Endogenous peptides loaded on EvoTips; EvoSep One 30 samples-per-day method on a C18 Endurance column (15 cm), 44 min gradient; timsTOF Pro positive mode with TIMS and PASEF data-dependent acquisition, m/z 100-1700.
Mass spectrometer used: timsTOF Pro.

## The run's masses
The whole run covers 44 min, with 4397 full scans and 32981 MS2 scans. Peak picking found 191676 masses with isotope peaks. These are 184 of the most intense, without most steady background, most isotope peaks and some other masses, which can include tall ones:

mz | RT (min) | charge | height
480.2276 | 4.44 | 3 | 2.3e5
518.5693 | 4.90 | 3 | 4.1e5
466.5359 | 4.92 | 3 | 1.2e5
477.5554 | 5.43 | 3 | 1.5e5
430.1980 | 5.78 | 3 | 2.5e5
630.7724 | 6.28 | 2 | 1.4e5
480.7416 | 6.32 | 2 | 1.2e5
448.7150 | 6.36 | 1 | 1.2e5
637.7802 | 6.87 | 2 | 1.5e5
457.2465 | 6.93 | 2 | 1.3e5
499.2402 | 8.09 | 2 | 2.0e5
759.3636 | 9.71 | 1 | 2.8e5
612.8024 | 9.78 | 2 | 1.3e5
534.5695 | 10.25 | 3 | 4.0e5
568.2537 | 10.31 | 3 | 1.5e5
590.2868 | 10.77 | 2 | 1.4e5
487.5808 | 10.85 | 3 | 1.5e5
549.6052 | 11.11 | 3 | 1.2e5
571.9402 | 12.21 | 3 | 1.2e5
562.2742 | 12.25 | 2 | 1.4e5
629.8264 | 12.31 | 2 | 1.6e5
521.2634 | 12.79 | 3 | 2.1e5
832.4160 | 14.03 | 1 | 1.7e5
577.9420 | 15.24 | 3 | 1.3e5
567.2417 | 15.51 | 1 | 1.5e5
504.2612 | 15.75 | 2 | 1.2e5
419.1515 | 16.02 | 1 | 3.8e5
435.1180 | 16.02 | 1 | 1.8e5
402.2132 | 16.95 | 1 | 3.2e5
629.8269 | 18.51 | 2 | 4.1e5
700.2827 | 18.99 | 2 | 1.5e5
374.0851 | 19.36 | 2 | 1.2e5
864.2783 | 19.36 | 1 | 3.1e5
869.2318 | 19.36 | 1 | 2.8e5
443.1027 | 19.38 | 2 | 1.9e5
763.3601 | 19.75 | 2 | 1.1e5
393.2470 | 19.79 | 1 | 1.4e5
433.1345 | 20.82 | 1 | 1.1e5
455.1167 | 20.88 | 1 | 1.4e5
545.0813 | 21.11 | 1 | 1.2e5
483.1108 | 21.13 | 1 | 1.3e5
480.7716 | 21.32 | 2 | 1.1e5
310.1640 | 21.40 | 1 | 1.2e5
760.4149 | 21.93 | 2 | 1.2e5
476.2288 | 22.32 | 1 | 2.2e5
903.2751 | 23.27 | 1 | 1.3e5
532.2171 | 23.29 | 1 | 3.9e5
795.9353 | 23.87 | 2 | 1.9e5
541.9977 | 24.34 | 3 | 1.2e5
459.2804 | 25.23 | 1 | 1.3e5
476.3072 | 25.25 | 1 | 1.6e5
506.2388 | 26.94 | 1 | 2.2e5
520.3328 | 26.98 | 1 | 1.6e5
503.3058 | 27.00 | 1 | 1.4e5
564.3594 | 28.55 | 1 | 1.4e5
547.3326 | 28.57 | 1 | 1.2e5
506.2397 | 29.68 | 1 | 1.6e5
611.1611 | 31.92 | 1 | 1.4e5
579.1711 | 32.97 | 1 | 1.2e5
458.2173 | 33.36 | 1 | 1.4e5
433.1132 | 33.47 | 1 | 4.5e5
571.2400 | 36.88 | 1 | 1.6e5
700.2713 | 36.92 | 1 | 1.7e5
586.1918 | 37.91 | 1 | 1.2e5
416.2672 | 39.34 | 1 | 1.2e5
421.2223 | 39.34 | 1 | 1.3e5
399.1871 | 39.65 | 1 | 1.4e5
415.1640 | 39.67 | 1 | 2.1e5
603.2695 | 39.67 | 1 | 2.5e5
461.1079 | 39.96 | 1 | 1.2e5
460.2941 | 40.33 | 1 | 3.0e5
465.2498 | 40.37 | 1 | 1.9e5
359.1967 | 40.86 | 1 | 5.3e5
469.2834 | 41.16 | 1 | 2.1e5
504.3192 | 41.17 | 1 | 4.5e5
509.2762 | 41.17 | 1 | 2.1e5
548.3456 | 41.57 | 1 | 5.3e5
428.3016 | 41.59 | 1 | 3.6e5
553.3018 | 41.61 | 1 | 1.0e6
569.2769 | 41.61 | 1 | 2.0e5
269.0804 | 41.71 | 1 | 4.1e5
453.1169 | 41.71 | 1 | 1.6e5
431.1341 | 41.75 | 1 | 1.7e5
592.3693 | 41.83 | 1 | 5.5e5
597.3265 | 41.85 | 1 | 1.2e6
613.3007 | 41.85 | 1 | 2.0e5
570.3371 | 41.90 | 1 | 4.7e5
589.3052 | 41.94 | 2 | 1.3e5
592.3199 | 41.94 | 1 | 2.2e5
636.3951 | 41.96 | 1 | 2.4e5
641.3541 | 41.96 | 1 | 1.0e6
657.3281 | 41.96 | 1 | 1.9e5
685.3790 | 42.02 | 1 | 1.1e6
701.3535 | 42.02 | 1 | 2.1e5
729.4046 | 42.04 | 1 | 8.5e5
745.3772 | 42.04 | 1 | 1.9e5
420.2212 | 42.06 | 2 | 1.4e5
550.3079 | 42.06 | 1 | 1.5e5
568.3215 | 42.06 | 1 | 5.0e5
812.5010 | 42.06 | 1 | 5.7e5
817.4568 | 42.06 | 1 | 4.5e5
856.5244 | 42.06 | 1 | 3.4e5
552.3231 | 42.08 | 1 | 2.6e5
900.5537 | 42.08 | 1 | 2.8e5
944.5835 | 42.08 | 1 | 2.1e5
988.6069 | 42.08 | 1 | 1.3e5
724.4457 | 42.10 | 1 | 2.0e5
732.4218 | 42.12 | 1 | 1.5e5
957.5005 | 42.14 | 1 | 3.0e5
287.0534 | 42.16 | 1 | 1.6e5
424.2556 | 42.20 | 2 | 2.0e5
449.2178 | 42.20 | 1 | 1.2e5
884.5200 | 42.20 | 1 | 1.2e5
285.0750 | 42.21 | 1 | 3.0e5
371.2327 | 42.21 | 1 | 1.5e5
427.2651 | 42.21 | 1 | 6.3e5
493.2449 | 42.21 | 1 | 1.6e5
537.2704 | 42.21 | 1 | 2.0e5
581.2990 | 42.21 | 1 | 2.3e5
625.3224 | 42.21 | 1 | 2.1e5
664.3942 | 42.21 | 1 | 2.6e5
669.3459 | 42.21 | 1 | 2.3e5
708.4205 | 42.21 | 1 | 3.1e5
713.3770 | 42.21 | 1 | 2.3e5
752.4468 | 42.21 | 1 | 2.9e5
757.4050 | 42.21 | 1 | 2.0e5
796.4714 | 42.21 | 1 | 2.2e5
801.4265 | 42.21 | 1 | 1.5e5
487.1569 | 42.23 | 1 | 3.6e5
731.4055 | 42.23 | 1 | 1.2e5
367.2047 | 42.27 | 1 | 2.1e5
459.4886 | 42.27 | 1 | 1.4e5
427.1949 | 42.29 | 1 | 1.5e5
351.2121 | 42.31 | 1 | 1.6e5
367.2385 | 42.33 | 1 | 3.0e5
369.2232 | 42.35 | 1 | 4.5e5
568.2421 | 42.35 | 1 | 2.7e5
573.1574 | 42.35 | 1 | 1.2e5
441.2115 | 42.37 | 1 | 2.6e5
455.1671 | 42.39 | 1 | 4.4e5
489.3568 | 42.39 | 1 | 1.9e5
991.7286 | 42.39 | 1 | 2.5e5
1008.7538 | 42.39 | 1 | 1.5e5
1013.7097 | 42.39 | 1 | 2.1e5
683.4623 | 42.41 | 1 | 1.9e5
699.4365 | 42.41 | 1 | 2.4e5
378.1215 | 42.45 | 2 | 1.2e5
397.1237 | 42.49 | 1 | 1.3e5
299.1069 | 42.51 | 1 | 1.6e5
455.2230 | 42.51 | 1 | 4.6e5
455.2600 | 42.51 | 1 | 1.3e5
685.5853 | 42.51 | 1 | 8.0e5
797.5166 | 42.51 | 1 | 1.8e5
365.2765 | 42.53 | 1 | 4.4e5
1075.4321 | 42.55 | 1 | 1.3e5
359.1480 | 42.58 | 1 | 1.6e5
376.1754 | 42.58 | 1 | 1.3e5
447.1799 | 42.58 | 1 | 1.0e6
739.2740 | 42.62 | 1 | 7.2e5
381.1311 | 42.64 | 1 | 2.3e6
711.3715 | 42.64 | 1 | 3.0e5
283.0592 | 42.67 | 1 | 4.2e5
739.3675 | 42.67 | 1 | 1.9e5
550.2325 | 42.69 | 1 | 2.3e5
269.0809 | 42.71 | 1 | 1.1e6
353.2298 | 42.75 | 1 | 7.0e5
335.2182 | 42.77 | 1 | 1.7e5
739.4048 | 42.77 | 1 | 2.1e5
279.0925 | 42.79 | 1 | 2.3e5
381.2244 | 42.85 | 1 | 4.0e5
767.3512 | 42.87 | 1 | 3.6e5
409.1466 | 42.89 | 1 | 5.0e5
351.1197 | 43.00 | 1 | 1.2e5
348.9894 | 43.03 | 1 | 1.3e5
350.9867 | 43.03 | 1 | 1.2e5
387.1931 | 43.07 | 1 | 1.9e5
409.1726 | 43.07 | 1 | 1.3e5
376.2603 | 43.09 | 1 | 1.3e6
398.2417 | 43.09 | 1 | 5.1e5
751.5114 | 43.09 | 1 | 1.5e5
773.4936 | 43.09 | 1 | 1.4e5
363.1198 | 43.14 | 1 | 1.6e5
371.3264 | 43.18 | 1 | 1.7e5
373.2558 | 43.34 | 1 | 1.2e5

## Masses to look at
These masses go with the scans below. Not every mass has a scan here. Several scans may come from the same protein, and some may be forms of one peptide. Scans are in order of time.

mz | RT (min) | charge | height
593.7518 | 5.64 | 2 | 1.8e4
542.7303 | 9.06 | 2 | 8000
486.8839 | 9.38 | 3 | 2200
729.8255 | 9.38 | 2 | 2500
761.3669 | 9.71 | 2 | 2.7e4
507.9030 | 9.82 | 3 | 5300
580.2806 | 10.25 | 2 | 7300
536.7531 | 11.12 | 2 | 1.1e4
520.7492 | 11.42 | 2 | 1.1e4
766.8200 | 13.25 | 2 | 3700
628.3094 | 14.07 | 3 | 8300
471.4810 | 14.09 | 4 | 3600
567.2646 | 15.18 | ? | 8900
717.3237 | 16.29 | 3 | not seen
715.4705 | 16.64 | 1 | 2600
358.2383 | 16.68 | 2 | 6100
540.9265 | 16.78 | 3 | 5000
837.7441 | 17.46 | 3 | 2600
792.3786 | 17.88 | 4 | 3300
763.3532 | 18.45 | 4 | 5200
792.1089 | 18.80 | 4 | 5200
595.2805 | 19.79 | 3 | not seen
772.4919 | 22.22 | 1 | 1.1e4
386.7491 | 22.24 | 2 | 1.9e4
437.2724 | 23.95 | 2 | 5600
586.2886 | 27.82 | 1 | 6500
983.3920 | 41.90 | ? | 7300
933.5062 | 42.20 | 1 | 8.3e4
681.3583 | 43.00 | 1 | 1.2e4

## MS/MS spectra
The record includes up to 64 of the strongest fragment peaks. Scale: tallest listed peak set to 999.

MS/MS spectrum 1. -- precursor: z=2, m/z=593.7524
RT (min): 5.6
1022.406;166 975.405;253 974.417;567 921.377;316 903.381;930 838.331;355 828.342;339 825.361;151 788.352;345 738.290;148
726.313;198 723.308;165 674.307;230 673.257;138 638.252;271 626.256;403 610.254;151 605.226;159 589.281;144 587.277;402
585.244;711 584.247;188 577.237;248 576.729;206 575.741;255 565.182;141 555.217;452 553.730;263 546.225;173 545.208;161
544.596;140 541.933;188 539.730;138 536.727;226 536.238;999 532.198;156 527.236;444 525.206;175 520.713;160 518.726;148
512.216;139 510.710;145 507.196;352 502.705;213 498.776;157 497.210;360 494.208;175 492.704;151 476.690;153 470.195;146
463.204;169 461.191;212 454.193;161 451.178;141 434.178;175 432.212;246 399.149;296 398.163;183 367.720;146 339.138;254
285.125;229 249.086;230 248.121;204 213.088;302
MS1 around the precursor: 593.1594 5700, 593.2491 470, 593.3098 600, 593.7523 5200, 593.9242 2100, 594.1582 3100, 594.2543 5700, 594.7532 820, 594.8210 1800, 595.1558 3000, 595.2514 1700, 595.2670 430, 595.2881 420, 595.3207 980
Putative peptide: DPADNSHTTTQ
ID confidence: very high, 99%
Protein: Late embryogenesis abundant protein At3g53040-like (LOC101494467, A0A1S2Y0W2)
What each peak is: y2+ at 248.121; y5+ at 587.277; y6+ at 674.307; y7+ at 788.352; y8+ at 903.381; y9+ at 974.417; y10++ at 536.238; b2+ at 213.088; b4+ at 399.149; b8+ at 838.331; b9++ at 470.195; b10++ at 520.713; y4-H2O+ at 432.212; y10-H2O++ at 527.236; b9-H2O+ at 921.377; b9-H2O++ at 461.191; b10-H2O+ at 1022.406; precursor-NH3++ at 585.244; internal-NSH at 339.138

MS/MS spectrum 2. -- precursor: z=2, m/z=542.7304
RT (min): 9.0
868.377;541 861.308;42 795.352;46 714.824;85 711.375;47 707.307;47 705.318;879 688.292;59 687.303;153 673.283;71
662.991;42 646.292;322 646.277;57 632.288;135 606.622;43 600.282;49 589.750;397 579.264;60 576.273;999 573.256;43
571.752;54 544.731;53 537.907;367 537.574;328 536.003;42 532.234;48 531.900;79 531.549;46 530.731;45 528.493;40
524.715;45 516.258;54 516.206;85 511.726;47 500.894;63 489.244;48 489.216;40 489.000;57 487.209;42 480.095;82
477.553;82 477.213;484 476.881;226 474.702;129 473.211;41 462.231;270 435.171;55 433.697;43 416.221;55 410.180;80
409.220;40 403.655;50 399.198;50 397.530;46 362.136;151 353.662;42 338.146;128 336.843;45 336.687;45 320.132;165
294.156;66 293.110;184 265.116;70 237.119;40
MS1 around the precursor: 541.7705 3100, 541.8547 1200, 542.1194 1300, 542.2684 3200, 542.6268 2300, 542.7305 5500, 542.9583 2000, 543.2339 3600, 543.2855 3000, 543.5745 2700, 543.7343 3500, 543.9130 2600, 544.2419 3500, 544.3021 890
Putative peptide: DTYENARES
ID confidence: very high, 99%
Protein: Late embryogenesis abundant protein At3g53040-like (LOC101494467, A0A1S2Y0W2)
What each peak is: y4+ at 462.231; y5+ at 576.273; y6+ at 705.318; y7+ at 868.377; y6-H2O+ at 687.303; y6-NH3+ at 688.292; b3-H2O+ at 362.136

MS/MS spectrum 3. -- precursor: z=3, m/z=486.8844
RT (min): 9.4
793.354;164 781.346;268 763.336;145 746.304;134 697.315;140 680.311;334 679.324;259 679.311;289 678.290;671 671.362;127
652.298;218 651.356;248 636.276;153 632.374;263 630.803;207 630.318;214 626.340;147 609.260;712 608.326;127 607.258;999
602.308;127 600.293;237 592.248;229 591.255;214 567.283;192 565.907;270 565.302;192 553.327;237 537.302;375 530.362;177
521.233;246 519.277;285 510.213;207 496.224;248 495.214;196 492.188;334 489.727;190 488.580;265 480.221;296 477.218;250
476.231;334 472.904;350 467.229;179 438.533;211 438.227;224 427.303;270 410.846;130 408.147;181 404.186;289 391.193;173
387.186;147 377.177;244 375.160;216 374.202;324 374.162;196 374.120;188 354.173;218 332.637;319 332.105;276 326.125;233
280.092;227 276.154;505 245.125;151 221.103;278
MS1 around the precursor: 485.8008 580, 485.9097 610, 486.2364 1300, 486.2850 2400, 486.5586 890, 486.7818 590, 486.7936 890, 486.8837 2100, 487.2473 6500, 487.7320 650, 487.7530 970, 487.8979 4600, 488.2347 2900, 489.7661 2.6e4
Putative peptide: EHDLNATASDEEK
ID confidence: very high, 99%
Protein: Late embryogenesis abundant protein At3g53040-like (LOC101494467, A0A1S2Y0W2)
What each peak is: y2+ at 276.154; y5+ at 607.258; y6+ at 678.290; b4+ at 495.214; b5+ at 609.260; b6+ at 680.311; b7+ at 781.346; b11++ at 592.248; y3-H2O+ at 387.186; b5-H2O+ at 591.255; b7-H2O+ at 763.336; a6+ at 652.298; internal-DEE at 374.120; internal-HDLN at 480.221

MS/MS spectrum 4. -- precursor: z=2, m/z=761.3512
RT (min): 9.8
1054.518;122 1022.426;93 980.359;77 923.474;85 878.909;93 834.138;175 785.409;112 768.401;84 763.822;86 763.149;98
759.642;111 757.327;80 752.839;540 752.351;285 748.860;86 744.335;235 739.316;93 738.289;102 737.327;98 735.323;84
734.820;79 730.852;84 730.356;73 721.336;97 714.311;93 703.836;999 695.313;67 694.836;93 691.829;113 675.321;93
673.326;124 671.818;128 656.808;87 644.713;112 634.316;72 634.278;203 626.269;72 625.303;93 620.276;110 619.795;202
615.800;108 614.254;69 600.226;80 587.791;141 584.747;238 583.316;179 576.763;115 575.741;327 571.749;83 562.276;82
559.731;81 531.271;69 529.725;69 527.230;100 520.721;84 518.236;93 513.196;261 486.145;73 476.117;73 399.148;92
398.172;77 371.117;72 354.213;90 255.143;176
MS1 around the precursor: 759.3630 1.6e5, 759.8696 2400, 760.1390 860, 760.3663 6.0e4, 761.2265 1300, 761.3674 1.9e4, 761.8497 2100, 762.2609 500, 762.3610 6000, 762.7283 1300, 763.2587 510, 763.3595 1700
Against scan 1, this peptide measures about 335.20 Da heavier. Shared peaks include that scan's b4+ and b10++. Moved by the same mass, divided by the ion's charge: scan 1's y2+ to 583.316 (y5+ here), y10++ to 703.836 (y13++ here).
Putative peptide: DPADNSHTTTQVVH
ID confidence: very high, 99%
Protein: Late embryogenesis abundant protein At3g53040-like (LOC101494467, A0A1S2Y0W2)
What each peak is: y2+ at 255.143; y3+ at 354.213; y5+ at 583.316; y7+ at 785.409; y10++ at 562.276; y11++ at 619.795; y13++ at 703.836; b4+ at 399.148; b5+ at 513.196; b6+ at 600.226; b10++ at 520.721; b11++ at 584.747; b12++ at 634.278; y7-NH3+ at 768.401; y13-H2O++ at 694.836; y13-NH3++ at 695.313; b10-H2O+ at 1022.426; b11-H2O++ at 575.741; precursor-H2O++ at 752.351; precursor-NH3++ at 752.839

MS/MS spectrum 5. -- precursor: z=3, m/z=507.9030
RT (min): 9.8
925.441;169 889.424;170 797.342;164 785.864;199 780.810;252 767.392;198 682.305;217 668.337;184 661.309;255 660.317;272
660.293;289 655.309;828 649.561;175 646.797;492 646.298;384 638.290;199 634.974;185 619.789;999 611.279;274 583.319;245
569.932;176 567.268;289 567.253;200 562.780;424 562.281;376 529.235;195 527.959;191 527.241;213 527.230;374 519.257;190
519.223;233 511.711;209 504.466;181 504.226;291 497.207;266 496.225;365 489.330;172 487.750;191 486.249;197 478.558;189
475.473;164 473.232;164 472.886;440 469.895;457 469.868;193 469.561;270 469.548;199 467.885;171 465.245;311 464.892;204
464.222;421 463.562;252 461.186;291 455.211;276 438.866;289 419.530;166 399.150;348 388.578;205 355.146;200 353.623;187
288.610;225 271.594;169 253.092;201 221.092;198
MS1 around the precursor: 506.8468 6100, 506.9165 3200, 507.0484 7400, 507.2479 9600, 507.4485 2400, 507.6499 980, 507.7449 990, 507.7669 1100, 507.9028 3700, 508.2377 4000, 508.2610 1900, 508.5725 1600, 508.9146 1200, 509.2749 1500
The same neutral mass as scan 4, in a different charge state and at about the same time. Shared peaks include scan 4's b4+, y5+, y10++ and y11++.
Putative peptide: DPADNSHTTTQVVH
ID confidence: high, 85%
Competing matches: other (very low, 15%)
Protein: Late embryogenesis abundant protein At3g53040-like (LOC101494467, A0A1S2Y0W2)
What each peak is: y5+ at 583.319; y10++ at 562.281; y11++ at 619.789; y12++ at 655.309; y13+++ at 469.561; b4+ at 399.150; y4-NH3+ at 465.245; y11-NH3++ at 611.279; y12-H2O++ at 646.298; y12-NH3++ at 646.797; b9-H2O++ at 461.186; b10-H2O++ at 511.711; y13+++ isotope at 469.895; y10++ isotope at 562.780

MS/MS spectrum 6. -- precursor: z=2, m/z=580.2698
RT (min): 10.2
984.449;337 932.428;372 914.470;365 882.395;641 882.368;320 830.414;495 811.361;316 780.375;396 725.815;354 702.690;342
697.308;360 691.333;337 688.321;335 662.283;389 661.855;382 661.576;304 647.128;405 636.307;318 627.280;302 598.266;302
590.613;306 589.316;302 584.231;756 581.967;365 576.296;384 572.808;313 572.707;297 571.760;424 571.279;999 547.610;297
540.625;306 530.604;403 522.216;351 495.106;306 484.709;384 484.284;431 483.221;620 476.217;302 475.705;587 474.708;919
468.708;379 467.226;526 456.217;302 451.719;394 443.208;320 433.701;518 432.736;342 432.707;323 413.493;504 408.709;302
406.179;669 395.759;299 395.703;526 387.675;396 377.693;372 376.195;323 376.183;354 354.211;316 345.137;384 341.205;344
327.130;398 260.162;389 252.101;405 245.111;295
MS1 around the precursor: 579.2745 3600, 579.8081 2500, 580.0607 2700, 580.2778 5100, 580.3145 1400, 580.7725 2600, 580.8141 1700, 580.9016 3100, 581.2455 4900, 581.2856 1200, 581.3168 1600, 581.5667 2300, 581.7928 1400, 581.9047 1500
Putative peptide: TTEHDLNATAS
ID confidence: high, 90%
Protein: Late embryogenesis abundant protein At3g53040-like (LOC101494467, A0A1S2Y0W2)
What each peak is: y6+ at 576.296; y7+ at 691.333; b5+ at 584.231; b6+ at 697.308; b7+ at 811.361; b7++ at 406.179; b8+ at 882.395; b9-H2O++ at 483.221; precursor-NH3++ at 571.760

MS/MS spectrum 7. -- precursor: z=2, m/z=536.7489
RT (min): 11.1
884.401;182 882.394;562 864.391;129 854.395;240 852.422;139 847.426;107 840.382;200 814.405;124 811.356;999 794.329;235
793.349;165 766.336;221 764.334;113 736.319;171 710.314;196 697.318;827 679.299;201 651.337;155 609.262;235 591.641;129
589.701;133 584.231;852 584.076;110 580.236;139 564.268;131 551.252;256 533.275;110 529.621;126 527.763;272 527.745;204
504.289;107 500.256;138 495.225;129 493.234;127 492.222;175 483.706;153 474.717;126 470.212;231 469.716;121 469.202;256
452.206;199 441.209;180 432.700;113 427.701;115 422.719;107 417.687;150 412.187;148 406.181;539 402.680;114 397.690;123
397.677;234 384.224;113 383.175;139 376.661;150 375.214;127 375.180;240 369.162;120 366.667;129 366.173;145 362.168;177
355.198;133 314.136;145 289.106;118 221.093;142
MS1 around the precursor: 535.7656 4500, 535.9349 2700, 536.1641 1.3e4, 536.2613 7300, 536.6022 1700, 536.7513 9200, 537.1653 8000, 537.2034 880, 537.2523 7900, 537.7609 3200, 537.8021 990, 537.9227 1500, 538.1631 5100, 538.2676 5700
Relative to scan 6, this peptide measures about 87.04 Da lighter. Shared peaks include scan 6's b5+, b6+, b7+, b7++ and b8+.
Putative peptide: TTEHDLNATA
ID confidence: very high, 99%
Protein: Late embryogenesis abundant protein At3g53040-like (LOC101494467, A0A1S2Y0W2)
What each peak is: b4+ at 469.202; b5+ at 584.231; b6+ at 697.318; b7+ at 811.356; b7++ at 406.181; b8+ at 882.394; b9++ at 492.222; y7-H2O++ at 362.168; b3-H2O+ at 314.136; b6-H2O+ at 679.299; b7-H2O+ at 793.349; b7-NH3+ at 794.329; b8-H2O+ at 864.391; b8-H2O++ at 432.700; b9-NH3++ at 483.706; a4+ at 441.209; a8+ at 854.395; precursor-H2O++ at 527.745

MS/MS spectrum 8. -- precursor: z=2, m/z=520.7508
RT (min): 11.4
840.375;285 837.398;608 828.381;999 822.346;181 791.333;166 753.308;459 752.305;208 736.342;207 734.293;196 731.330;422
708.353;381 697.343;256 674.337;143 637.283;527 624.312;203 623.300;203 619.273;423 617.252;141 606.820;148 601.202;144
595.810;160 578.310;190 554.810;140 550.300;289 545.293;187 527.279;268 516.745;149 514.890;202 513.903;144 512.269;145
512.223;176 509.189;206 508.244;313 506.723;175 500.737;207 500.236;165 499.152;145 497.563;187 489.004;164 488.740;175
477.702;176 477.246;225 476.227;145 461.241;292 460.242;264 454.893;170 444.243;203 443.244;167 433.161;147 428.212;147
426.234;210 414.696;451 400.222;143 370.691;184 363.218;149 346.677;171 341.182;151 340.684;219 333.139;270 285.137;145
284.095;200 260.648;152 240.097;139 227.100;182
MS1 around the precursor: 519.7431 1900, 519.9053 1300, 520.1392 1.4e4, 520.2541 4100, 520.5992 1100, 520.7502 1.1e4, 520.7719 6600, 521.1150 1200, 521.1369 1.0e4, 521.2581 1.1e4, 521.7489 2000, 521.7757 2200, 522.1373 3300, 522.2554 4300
Putative peptide: TVKDTYENA
ID confidence: very high, 99%
Protein: Late embryogenesis abundant protein At3g53040-like (LOC101494467, A0A1S2Y0W2)
What each peak is: y3+ at 333.139; y7+ at 840.375; b4+ at 444.243; b5+ at 545.293; b6+ at 708.353; b7+ at 837.398; b8++ at 476.227; b4-H2O+ at 426.234; b5-H2O+ at 527.279

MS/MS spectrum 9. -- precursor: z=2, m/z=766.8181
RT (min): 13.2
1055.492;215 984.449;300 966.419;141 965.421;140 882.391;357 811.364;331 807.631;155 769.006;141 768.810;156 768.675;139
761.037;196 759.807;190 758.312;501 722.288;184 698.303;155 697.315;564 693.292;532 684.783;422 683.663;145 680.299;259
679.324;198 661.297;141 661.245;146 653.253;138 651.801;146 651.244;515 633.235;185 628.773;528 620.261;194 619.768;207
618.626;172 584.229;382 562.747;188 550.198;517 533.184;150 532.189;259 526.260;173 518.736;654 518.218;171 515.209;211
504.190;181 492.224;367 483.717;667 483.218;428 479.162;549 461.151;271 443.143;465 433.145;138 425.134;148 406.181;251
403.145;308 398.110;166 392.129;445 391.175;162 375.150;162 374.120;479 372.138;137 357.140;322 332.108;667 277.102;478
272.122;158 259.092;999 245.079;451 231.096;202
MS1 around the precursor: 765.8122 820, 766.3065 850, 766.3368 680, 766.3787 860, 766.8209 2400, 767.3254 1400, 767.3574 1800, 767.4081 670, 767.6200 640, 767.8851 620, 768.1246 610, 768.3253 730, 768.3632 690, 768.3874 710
Relative to scan 6, the neutral mass is about 373.10 Da heavier. Recurring here: that scan's b5+, b6+, b7+, b7++ and b8+.
Putative peptide: TTEHDLNATASDEE
ID confidence: very high, 99%
Protein: Late embryogenesis abundant protein At3g53040-like (LOC101494467, A0A1S2Y0W2)
What each peak is: y2+ at 277.102; y3+ at 392.129; y4+ at 479.162; y5+ at 550.198; y6+ at 651.244; y7+ at 722.288; b5+ at 584.229; b6+ at 697.315; b7+ at 811.364; b7++ at 406.181; b8+ at 882.391; b9++ at 492.224; b12++ at 628.773; b13++ at 693.292; y2-H2O+ at 259.092; y3-H2O+ at 374.120; y4-H2O+ at 461.151; y5-H2O+ at 532.189; y6-H2O+ at 633.235; b9-H2O+ at 965.421; b9-NH3+ at 966.419; b9-H2O++ at 483.218; b9-NH3++ at 483.717; b10-H2O++ at 518.736; b11-NH3++ at 562.747; b12-H2O++ at 619.768; b12-NH3++ at 620.261; b13-NH3++ at 684.783; precursor-NH3++ at 758.312; internal-TE at 231.096; internal-SDE at 332.108; internal-TASD at 375.150; internal-ASDE at 403.145

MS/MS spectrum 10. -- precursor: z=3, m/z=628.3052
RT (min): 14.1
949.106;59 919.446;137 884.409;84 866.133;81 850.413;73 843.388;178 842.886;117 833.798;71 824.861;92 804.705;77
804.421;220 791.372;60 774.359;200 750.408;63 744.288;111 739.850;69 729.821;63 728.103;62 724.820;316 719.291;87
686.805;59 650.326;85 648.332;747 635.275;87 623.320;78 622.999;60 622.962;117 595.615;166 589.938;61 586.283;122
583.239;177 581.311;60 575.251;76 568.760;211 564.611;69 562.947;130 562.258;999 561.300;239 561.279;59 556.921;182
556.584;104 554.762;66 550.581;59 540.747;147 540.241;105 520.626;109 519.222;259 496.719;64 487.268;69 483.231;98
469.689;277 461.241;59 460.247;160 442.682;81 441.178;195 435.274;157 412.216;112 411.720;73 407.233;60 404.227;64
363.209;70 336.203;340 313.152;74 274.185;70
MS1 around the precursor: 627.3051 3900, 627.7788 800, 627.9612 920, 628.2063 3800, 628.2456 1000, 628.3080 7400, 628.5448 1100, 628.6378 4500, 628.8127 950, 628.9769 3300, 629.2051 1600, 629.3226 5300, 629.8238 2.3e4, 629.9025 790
Putative peptide: VVHVYDHNDGVSTGEVR
ID confidence: very high, 99%
Protein: Late embryogenesis abundant protein At3g53040-like (LOC101494467, A0A1S2Y0W2)
What each peak is: y2+ at 274.185; y4+ at 460.247; y5+ at 561.300; y6+ at 648.332; y8+ at 804.421; y9+ at 919.446; y13++ at 724.820; y14++ at 774.359; y15++ at 842.886; y15+++ at 562.258; b3+ at 336.203; b4+ at 435.274; b7+ at 850.413; b9++ at 540.241; b10++ at 568.760; y15++ isotope at 843.388

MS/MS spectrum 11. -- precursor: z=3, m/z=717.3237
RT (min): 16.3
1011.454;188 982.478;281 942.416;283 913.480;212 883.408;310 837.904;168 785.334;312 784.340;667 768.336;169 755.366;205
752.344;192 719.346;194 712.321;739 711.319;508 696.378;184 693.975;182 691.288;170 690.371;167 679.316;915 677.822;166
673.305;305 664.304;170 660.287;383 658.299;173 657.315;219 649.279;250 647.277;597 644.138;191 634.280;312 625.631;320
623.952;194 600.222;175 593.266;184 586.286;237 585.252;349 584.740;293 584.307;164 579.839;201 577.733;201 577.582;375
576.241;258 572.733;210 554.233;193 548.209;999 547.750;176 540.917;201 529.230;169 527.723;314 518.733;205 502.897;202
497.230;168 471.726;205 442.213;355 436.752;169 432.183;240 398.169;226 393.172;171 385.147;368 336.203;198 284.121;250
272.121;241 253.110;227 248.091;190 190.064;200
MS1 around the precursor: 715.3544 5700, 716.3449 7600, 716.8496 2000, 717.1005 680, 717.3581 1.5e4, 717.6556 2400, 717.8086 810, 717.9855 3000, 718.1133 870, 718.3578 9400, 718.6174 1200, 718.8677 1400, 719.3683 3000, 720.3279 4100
Relative to scan 4, the neutral mass is about 628.26 Da heavier. Shared peaks include that scan's b6+, b11++ and b12++. Moved by the same mass: that scan's y2+ to 883.408 (y7+ here), y3+ to 982.478 (y8+ here).
Putative peptide: DPADNSHTTTQVVHVYDHN
ID confidence: high, 90%
Protein: Late embryogenesis abundant protein At3g53040-like (LOC101494467, A0A1S2Y0W2)
What each peak is: y3+ at 385.147; y4+ at 548.209; y5+ at 647.277; y6+ at 784.340; y7+ at 883.408; y7++ at 442.213; y8+ at 982.478; b3+ at 284.121; b6+ at 600.222; b11++ at 584.740; b12++ at 634.280; b14++ at 752.344; b11-NH3++ at 576.241; precursor-H2O+++ at 711.319; internal-VVH at 336.203; internal-PADN at 398.169

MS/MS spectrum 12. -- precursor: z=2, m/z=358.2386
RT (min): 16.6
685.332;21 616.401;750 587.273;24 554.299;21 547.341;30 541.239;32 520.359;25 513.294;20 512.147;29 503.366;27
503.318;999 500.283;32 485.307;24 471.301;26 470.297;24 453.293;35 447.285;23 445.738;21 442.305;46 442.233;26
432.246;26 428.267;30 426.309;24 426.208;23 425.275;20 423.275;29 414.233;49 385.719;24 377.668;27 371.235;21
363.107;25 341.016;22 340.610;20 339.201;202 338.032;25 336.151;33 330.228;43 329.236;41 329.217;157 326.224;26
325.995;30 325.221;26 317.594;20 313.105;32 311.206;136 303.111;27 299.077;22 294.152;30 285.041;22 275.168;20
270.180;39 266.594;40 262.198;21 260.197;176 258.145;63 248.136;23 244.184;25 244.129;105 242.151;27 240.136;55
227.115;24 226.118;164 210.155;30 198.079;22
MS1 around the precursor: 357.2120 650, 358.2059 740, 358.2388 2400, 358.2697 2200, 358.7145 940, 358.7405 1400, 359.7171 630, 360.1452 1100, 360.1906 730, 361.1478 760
Putative peptide: VIGSVIK
ID confidence: high, 95%
Protein: Late embryogenesis abundant protein At3g53040-like (LOC101494467, A0A1S2Y0W2)
What each peak is: y2+ at 260.197; y5+ at 503.318; y6+ at 616.401; b3+ at 270.180; y5-H2O+ at 485.307; b4-H2O+ at 339.201; internal-GSV-H2O at 226.118; internal-IGS-H2O at 240.136; internal-GSV at 244.129; internal-IGS at 258.145

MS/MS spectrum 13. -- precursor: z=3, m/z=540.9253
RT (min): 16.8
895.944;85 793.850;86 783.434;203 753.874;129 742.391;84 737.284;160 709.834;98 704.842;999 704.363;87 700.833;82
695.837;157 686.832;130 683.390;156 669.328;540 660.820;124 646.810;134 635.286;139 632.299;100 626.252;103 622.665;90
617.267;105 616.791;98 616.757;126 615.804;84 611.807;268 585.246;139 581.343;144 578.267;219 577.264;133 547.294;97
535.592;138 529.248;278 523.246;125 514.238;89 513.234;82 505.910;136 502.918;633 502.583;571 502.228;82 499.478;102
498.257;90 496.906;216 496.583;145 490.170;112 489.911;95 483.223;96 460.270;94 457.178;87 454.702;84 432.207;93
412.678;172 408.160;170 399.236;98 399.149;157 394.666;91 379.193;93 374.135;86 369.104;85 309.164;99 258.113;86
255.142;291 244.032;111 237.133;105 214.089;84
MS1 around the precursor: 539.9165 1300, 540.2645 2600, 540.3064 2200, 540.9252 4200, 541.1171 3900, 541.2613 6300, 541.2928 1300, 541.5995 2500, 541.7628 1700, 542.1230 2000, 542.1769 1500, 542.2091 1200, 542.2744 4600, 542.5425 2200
Relative to scan 4, this peptide measures about 99.07 Da heavier. Recurring here: scan 4's b4+. Moved by the same mass, divided by the ion's charge: that scan's y10++ to 611.807 (y11++ here), y11++ to 669.328 (y12++ here).
Putative peptide: DPADNSHTTTQVVHV
ID confidence: very high, 99%
Protein: Late embryogenesis abundant protein At3g53040-like (LOC101494467, A0A1S2Y0W2)
What each peak is: y2+ at 255.142; y5+ at 581.343; y7+ at 783.434; y11++ at 611.807; y12++ at 669.328; y13++ at 704.842; y14+++ at 502.583; b4+ at 399.149; b7+ at 737.284; y2-H2O+ at 237.133; y12-NH3++ at 660.820; y13-H2O++ at 695.837; internal-TTTQ at 432.207; y14+++ isotope at 502.918

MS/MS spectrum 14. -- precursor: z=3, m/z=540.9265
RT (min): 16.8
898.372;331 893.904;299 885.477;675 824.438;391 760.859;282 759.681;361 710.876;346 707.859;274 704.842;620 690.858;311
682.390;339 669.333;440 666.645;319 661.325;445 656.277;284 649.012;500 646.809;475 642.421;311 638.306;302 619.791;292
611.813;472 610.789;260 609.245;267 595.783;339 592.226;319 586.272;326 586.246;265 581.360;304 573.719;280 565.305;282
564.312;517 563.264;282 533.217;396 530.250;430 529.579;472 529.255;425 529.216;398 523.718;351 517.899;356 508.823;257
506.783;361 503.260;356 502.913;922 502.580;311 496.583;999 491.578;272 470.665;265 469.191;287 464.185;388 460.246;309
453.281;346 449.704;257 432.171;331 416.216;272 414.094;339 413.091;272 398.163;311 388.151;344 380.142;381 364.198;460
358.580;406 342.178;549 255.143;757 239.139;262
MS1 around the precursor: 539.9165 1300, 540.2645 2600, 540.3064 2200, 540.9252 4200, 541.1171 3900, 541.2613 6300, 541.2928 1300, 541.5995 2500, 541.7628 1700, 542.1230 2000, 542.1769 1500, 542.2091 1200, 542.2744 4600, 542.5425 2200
Same precursor as scan 13 and at about the same time. The peaks in common include scan 13's y2+, y11++, y12++, y13++ and y14+++.
Putative peptide: DPADNSHTTTQVVHV
ID confidence: high, 90%
Protein: Late embryogenesis abundant protein At3g53040-like (LOC101494467, A0A1S2Y0W2)
What each peak is: y2+ at 255.143; y4+ at 453.281; y6+ at 682.390; y11++ at 611.813; y12++ at 669.333; y13++ at 704.842; y14+++ at 502.580; y5-NH3+ at 564.312

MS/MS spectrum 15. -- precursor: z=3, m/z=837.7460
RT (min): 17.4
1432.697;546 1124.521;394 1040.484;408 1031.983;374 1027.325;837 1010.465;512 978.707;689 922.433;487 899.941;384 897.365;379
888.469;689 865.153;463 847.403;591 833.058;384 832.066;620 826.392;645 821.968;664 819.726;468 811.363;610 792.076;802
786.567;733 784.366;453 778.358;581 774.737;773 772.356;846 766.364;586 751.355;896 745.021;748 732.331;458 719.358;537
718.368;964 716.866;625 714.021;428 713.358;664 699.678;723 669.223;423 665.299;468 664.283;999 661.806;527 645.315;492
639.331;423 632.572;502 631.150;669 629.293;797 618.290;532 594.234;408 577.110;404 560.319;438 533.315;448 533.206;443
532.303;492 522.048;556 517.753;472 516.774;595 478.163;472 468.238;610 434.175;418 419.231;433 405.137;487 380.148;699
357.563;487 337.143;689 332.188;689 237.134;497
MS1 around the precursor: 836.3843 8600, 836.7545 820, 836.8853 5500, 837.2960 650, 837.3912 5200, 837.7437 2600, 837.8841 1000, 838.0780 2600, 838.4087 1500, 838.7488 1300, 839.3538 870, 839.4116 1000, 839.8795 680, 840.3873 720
Putative peptide: VVHVYDHNDGVSTGEVRDISANK
ID confidence: moderate, 80%
Competing matches: other (very low, 20%)
Protein: Late embryogenesis abundant protein At3g53040-like (LOC101494467, A0A1S2Y0W2), if the peptide is right
What each peak is: y3+ at 332.188; y4+ at 419.231; y5+ at 532.303; y14++ at 716.866; y17++ at 899.941; b6+ at 713.358; b11++ at 618.290; b12++ at 661.806; b14-NH3++ at 732.331; precursor-NH3+++ at 832.066

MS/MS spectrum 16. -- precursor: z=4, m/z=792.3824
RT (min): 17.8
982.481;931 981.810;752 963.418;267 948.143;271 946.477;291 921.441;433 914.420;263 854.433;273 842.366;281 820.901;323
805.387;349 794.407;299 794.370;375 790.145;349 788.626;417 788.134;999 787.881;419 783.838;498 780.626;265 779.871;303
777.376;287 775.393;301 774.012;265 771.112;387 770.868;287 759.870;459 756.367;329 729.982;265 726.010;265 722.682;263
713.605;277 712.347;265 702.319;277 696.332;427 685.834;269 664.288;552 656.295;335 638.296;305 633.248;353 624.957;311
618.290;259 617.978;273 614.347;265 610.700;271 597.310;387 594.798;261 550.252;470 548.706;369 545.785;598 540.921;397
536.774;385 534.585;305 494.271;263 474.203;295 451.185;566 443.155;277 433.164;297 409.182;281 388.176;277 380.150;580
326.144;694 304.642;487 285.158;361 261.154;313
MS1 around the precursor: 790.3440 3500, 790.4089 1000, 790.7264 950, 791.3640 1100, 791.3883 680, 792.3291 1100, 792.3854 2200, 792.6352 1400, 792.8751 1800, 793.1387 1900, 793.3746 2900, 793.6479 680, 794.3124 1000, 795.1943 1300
Putative peptide: SHTTTQVVHVYDHNDGVSTGEVRDISANK
ID confidence: low, 60%
Competing matches: other (low, 40%)
Protein: Late embryogenesis abundant protein At3g53040-like (LOC101494467, A0A1S2Y0W2), if the peptide is right
What each peak is: y2+ at 261.154; y20+++ at 726.010; b3+ at 326.144; b6+ at 656.295; b8+ at 854.433; b10++ at 545.785; b4-H2O+ at 409.182; b10-H2O++ at 536.774; precursor-H2O++++ at 787.881; precursor-H2O++++ isotope at 788.134

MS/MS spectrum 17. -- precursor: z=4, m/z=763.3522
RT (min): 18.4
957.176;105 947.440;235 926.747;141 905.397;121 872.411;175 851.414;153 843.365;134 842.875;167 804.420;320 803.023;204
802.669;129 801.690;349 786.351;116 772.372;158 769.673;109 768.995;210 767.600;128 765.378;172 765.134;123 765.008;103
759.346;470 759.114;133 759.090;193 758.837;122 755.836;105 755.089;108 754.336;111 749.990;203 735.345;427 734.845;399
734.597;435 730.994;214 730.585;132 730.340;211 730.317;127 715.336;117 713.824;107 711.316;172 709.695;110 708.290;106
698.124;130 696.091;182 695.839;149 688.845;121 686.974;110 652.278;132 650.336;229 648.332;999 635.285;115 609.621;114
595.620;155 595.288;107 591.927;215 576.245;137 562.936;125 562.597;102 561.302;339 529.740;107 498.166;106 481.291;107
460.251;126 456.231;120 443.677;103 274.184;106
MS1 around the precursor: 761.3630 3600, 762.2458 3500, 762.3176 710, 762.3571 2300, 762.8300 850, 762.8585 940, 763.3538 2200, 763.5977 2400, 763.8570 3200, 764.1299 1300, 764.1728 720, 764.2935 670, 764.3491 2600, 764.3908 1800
Against scan 10, this peptide measures about 1167.49 Da heavier. Shared peaks include that scan's y2+, y4+, y5+, y6+, y8+ and y15++.
Putative peptide: DPADNSHTTTQVVHVYDHNDGVSTGEVR
ID confidence: high, 90%
Protein: Late embryogenesis abundant protein At3g53040-like (LOC101494467, A0A1S2Y0W2)
What each peak is: y2+ at 274.184; y4+ at 460.251; y5+ at 561.302; y6+ at 648.332; y8+ at 804.420; y15++ at 842.875; y16+++ at 595.288; y27++++ at 734.597; b19+++ at 711.316; b22+++ at 801.690; b11-NH3++ at 576.245; precursor-H2O++++ at 758.837; precursor-NH3++++ at 759.090; y16+++ isotope at 595.620; y27++++ isotope at 734.845; precursor-NH3++++ isotope at 759.346

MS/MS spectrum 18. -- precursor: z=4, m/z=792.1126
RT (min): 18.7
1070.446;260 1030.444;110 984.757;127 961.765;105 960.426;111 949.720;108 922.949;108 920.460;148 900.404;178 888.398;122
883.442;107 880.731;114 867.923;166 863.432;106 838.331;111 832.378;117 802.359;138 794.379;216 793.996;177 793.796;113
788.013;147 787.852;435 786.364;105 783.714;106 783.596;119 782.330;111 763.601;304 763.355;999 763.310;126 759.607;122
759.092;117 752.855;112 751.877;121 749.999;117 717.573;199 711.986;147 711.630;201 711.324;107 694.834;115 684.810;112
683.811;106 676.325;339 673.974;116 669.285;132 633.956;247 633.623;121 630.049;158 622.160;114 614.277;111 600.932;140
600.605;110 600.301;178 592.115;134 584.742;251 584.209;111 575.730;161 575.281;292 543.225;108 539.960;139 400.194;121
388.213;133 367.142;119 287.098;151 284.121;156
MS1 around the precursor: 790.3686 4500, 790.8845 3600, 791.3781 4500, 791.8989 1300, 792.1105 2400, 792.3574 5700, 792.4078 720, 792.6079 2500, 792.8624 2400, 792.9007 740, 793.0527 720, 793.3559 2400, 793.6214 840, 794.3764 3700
Relative to scan 17, this peptide measures about 115.04 Da heavier. Shared peaks include that scan's b19+++. Moved by the same mass, divided by the ion's charge: that scan's y4+ to 575.281 (y5+ here), y15++ to 900.404 (y16++ here), y16+++ to 633.623 (y17+++ here).
Putative peptide: DPADNSHTTTQVVHVYDHNDGVSTGEVRD
ID confidence: high, 90%
Protein: Late embryogenesis abundant protein At3g53040-like (LOC101494467, A0A1S2Y0W2)
What each peak is: y5+ at 575.281; y6+ at 676.325; y7+ at 763.355; y14++ at 782.330; y16++ at 900.404; y16+++ at 600.605; y17+++ at 633.623; b3+ at 284.121; b8+ at 838.331; b11++ at 584.742; b13++ at 683.811; b19+++ at 711.324; precursor-NH3++++ at 787.852; internal-NDG at 287.098; internal-HVY at 400.194; y17+++ isotope at 633.956

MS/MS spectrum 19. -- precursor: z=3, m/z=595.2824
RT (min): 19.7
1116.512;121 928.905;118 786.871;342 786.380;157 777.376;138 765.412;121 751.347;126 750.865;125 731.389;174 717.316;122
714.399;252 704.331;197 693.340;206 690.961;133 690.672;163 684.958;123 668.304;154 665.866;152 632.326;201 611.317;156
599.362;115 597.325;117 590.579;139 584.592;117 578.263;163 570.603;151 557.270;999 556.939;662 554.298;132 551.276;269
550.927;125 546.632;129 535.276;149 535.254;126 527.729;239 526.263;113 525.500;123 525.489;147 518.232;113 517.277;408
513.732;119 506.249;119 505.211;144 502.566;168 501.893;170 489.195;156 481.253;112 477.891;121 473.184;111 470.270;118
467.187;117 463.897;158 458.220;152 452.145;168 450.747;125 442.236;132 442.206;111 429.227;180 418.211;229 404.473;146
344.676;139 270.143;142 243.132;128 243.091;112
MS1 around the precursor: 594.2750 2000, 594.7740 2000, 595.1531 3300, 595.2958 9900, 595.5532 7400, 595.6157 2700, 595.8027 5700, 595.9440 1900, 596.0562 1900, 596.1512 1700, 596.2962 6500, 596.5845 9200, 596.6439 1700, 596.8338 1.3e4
Against scan 14, the neutral mass is about 163.07 Da heavier. Moved by the same mass, divided by the ion's charge: scan 14's y2+ to 418.211 (y3+ here), y11++ to 693.340 (y12++ here), y12++ to 750.865 (y13++ here), y13++ to 786.380 (y14++ here), y14+++ to 556.939 (y15+++ here).
Putative peptide: DPADNSHTTTQVVHVY
ID confidence: moderate, 80%
Competing matches: other (very low, 20%)
Protein: Late embryogenesis abundant protein At3g53040-like (LOC101494467, A0A1S2Y0W2), if the peptide is right
What each peak is: y3+ at 418.211; y4+ at 517.277; y12++ at 693.340; y13++ at 750.865; y14++ at 786.380; y15+++ at 556.939; y14-H2O++ at 777.376; y15+++ isotope at 557.270

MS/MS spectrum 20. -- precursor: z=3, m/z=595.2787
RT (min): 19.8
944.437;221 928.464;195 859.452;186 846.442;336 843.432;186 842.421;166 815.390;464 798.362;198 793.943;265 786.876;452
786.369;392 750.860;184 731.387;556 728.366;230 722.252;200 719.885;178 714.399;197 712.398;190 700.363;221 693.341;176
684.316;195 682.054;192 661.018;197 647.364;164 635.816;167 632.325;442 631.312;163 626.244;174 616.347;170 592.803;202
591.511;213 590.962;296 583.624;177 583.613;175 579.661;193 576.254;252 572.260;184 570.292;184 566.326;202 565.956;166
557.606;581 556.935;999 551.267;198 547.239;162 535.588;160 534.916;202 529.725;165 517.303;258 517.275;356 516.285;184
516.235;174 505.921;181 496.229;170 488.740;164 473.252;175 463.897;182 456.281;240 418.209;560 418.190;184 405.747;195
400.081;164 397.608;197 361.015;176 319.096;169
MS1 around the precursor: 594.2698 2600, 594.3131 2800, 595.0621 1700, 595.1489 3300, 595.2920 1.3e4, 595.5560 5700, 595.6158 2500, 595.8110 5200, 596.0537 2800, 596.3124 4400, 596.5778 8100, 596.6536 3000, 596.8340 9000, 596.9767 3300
Against scan 14, this peptide measures about 163.06 Da heavier. Moved by the same mass, divided by the ion's charge: that scan's y2+ to 418.209 (y3+ here), y4+ to 616.347 (y5+ here), y11++ to 693.341 (y12++ here), y12++ to 750.860 (y13++ here), y13++ to 786.369 (y14++ here).
Putative peptide: DPADNSHTTTQVVHVY
ID confidence: high, 90%
Protein: Late embryogenesis abundant protein At3g53040-like (LOC101494467, A0A1S2Y0W2)
What each peak is: y3+ at 418.209; y4+ at 517.275; y5+ at 616.347; y10++ at 592.803; y12++ at 693.341; y13++ at 750.860; y14++ at 786.369; y15+++ at 556.935; y14++ isotope at 786.876

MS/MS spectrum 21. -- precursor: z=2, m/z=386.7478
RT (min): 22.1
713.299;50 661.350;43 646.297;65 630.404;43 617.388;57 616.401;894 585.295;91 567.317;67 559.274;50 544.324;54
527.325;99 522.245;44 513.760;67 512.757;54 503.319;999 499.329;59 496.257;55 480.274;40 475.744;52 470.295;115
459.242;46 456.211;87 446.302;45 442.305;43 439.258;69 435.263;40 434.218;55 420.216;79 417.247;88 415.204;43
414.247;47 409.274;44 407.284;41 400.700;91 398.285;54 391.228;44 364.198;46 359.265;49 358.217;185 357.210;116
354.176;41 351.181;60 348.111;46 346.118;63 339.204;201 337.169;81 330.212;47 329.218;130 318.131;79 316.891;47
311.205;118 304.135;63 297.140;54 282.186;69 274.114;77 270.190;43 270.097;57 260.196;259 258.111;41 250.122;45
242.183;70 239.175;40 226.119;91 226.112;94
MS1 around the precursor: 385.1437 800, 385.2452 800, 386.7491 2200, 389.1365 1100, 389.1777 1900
Against scan 12, the neutral mass is about 57.02 Da heavier. The peaks in common include scan 12's y2+, y5+ and y6+.
Putative peptide: GVIGSVIK
ID confidence: very high, 99%
Protein: Late embryogenesis abundant protein At3g53040-like (LOC101494467, A0A1S2Y0W2)
What each peak is: y2+ at 260.196; y3+ at 359.265; y5+ at 503.319; y6+ at 616.401; a3+ at 242.183; internal-VIGS at 357.210

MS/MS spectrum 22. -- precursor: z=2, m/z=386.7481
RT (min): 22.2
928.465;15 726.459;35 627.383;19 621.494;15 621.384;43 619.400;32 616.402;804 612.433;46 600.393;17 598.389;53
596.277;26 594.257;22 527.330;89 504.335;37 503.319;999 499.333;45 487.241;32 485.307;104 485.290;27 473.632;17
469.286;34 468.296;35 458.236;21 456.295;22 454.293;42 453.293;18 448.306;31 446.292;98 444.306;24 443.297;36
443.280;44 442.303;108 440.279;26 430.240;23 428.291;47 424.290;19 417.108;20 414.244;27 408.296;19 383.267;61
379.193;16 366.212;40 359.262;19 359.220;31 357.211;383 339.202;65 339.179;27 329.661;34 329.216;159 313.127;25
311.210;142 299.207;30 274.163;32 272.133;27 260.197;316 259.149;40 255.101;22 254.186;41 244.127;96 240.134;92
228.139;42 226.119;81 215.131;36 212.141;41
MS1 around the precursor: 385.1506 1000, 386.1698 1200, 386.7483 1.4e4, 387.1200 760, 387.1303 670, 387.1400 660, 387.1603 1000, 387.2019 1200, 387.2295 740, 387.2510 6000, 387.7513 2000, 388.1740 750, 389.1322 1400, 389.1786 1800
The same precursor as scan 21 and at about the same time. Shared peaks include scan 21's y2+, y3+, y5+ and y6+.
Putative peptide: GVIGSVIK
ID confidence: very high, 99%
Protein: Late embryogenesis abundant protein At3g53040-like (LOC101494467, A0A1S2Y0W2)
What each peak is: y2+ at 260.197; y3+ at 359.262; y4+ at 446.292; y5+ at 503.319; y6+ at 616.402; y4-H2O+ at 428.291; y5-H2O+ at 485.307; y6-H2O+ at 598.389; internal-GSV-H2O at 226.119; internal-GSV at 244.127; internal-VIGS at 357.211

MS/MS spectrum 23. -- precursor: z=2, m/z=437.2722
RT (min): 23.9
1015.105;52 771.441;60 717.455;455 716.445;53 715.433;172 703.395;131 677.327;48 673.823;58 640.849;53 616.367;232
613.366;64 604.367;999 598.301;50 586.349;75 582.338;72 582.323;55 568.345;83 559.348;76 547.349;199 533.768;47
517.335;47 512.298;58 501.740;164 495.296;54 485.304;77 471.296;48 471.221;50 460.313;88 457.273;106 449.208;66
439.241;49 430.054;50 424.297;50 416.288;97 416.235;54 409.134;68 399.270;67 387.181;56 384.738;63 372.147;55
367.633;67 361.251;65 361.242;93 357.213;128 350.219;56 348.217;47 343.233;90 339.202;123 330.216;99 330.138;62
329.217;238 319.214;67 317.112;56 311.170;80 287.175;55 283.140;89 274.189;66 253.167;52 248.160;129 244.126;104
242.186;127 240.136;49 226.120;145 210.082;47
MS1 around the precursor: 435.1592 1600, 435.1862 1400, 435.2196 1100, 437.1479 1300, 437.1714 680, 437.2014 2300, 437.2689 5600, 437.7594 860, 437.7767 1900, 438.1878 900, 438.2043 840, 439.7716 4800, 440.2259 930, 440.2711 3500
Against scan 22, this peptide measures about 101.05 Da heavier. Shifted by that mass: that scan's y2+ to 361.242 (y3+ here), y3+ to 460.313 (y4+ here), y4+ to 547.349 (y5+ here), y5+ to 604.367 (y6+ here), y6+ to 717.455 (y7+ here).
Putative peptide: GVIGSVIKT
ID confidence: very high, 99%
Protein: Late embryogenesis abundant protein At3g53040-like (LOC101494467, A0A1S2Y0W2)
What each peak is: y2+ at 248.160; y3+ at 361.242; y4+ at 460.313; y5+ at 547.349; y6+ at 604.367; y7+ at 717.455; y3-H2O+ at 343.233; y6-H2O+ at 586.349; y7-H2O++ at 350.219; b6-H2O+ at 495.296; a3+ at 242.186; internal-VIGS at 357.213

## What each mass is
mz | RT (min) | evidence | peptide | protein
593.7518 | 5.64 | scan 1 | DPADNSHTTTQ | Late embryogenesis abundant protein At3g53040-like (A0A1S2Y0W2)
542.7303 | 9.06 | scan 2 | DTYENARES | Late embryogenesis abundant protein At3g53040-like (A0A1S2Y0W2)
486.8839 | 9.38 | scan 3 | EHDLNATASDEEK | Late embryogenesis abundant protein At3g53040-like (A0A1S2Y0W2)
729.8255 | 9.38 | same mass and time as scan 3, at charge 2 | EHDLNATASDEEK | Late embryogenesis abundant protein At3g53040-like (A0A1S2Y0W2)
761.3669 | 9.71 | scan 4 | DPADNSHTTTQVVH | Late embryogenesis abundant protein At3g53040-like (A0A1S2Y0W2)
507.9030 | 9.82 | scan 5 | DPADNSHTTTQVVH | Late embryogenesis abundant protein At3g53040-like (A0A1S2Y0W2)
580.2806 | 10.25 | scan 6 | TTEHDLNATAS | Late embryogenesis abundant protein At3g53040-like (A0A1S2Y0W2)
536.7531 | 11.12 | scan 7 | TTEHDLNATA | Late embryogenesis abundant protein At3g53040-like (A0A1S2Y0W2)
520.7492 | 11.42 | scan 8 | TVKDTYENA | Late embryogenesis abundant protein At3g53040-like (A0A1S2Y0W2)
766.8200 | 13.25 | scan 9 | TTEHDLNATASDEE | Late embryogenesis abundant protein At3g53040-like (A0A1S2Y0W2)
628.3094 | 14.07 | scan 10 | VVHVYDHNDGVSTGEVR | Late embryogenesis abundant protein At3g53040-like (A0A1S2Y0W2)
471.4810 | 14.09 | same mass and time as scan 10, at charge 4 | VVHVYDHNDGVSTGEVR | Late embryogenesis abundant protein At3g53040-like (A0A1S2Y0W2)
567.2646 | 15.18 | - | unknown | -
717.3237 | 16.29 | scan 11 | DPADNSHTTTQVVHVYDHN | Late embryogenesis abundant protein At3g53040-like (A0A1S2Y0W2)
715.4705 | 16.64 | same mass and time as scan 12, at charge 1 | VIGSVIK | Late embryogenesis abundant protein At3g53040-like (A0A1S2Y0W2)
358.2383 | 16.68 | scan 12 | VIGSVIK | Late embryogenesis abundant protein At3g53040-like (A0A1S2Y0W2)
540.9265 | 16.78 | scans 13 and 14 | DPADNSHTTTQVVHV | Late embryogenesis abundant protein At3g53040-like (A0A1S2Y0W2)
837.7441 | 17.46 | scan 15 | VVHVYDHNDGVSTGEVRDISANK (uncertain) | Late embryogenesis abundant protein At3g53040-like (A0A1S2Y0W2), if the peptide is right
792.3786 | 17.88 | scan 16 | SHTTTQVVHVYDHNDGVSTGEVRDISANK (uncertain) | Late embryogenesis abundant protein At3g53040-like (A0A1S2Y0W2), if the peptide is right
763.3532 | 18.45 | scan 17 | DPADNSHTTTQVVHVYDHNDGVSTGEVR | Late embryogenesis abundant protein At3g53040-like (A0A1S2Y0W2)
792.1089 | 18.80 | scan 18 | DPADNSHTTTQVVHVYDHNDGVSTGEVRD | Late embryogenesis abundant protein At3g53040-like (A0A1S2Y0W2)
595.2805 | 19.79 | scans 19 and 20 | DPADNSHTTTQVVHVY | Late embryogenesis abundant protein At3g53040-like (A0A1S2Y0W2)
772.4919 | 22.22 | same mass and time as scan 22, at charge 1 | GVIGSVIK | Late embryogenesis abundant protein At3g53040-like (A0A1S2Y0W2)
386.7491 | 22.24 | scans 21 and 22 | GVIGSVIK | Late embryogenesis abundant protein At3g53040-like (A0A1S2Y0W2)
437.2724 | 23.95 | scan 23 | GVIGSVIKT | Late embryogenesis abundant protein At3g53040-like (A0A1S2Y0W2)
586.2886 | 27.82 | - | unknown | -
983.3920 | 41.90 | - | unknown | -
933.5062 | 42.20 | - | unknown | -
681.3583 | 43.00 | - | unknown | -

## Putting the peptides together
- Scans 1, 2, 3, 4, 5, 6, 7, 8, 9, 10, 11, 12, 13, 14, 17, 18, 20, 21, 22 and 23: 17 peptides of Late embryogenesis abundant protein At3g53040-like (LOC101494467, A0A1S2Y0W2). These scans cover residues 17-31, 33-52 and 58-86 of its 285 residues. Scans 15, 16 and 19 may belong here too.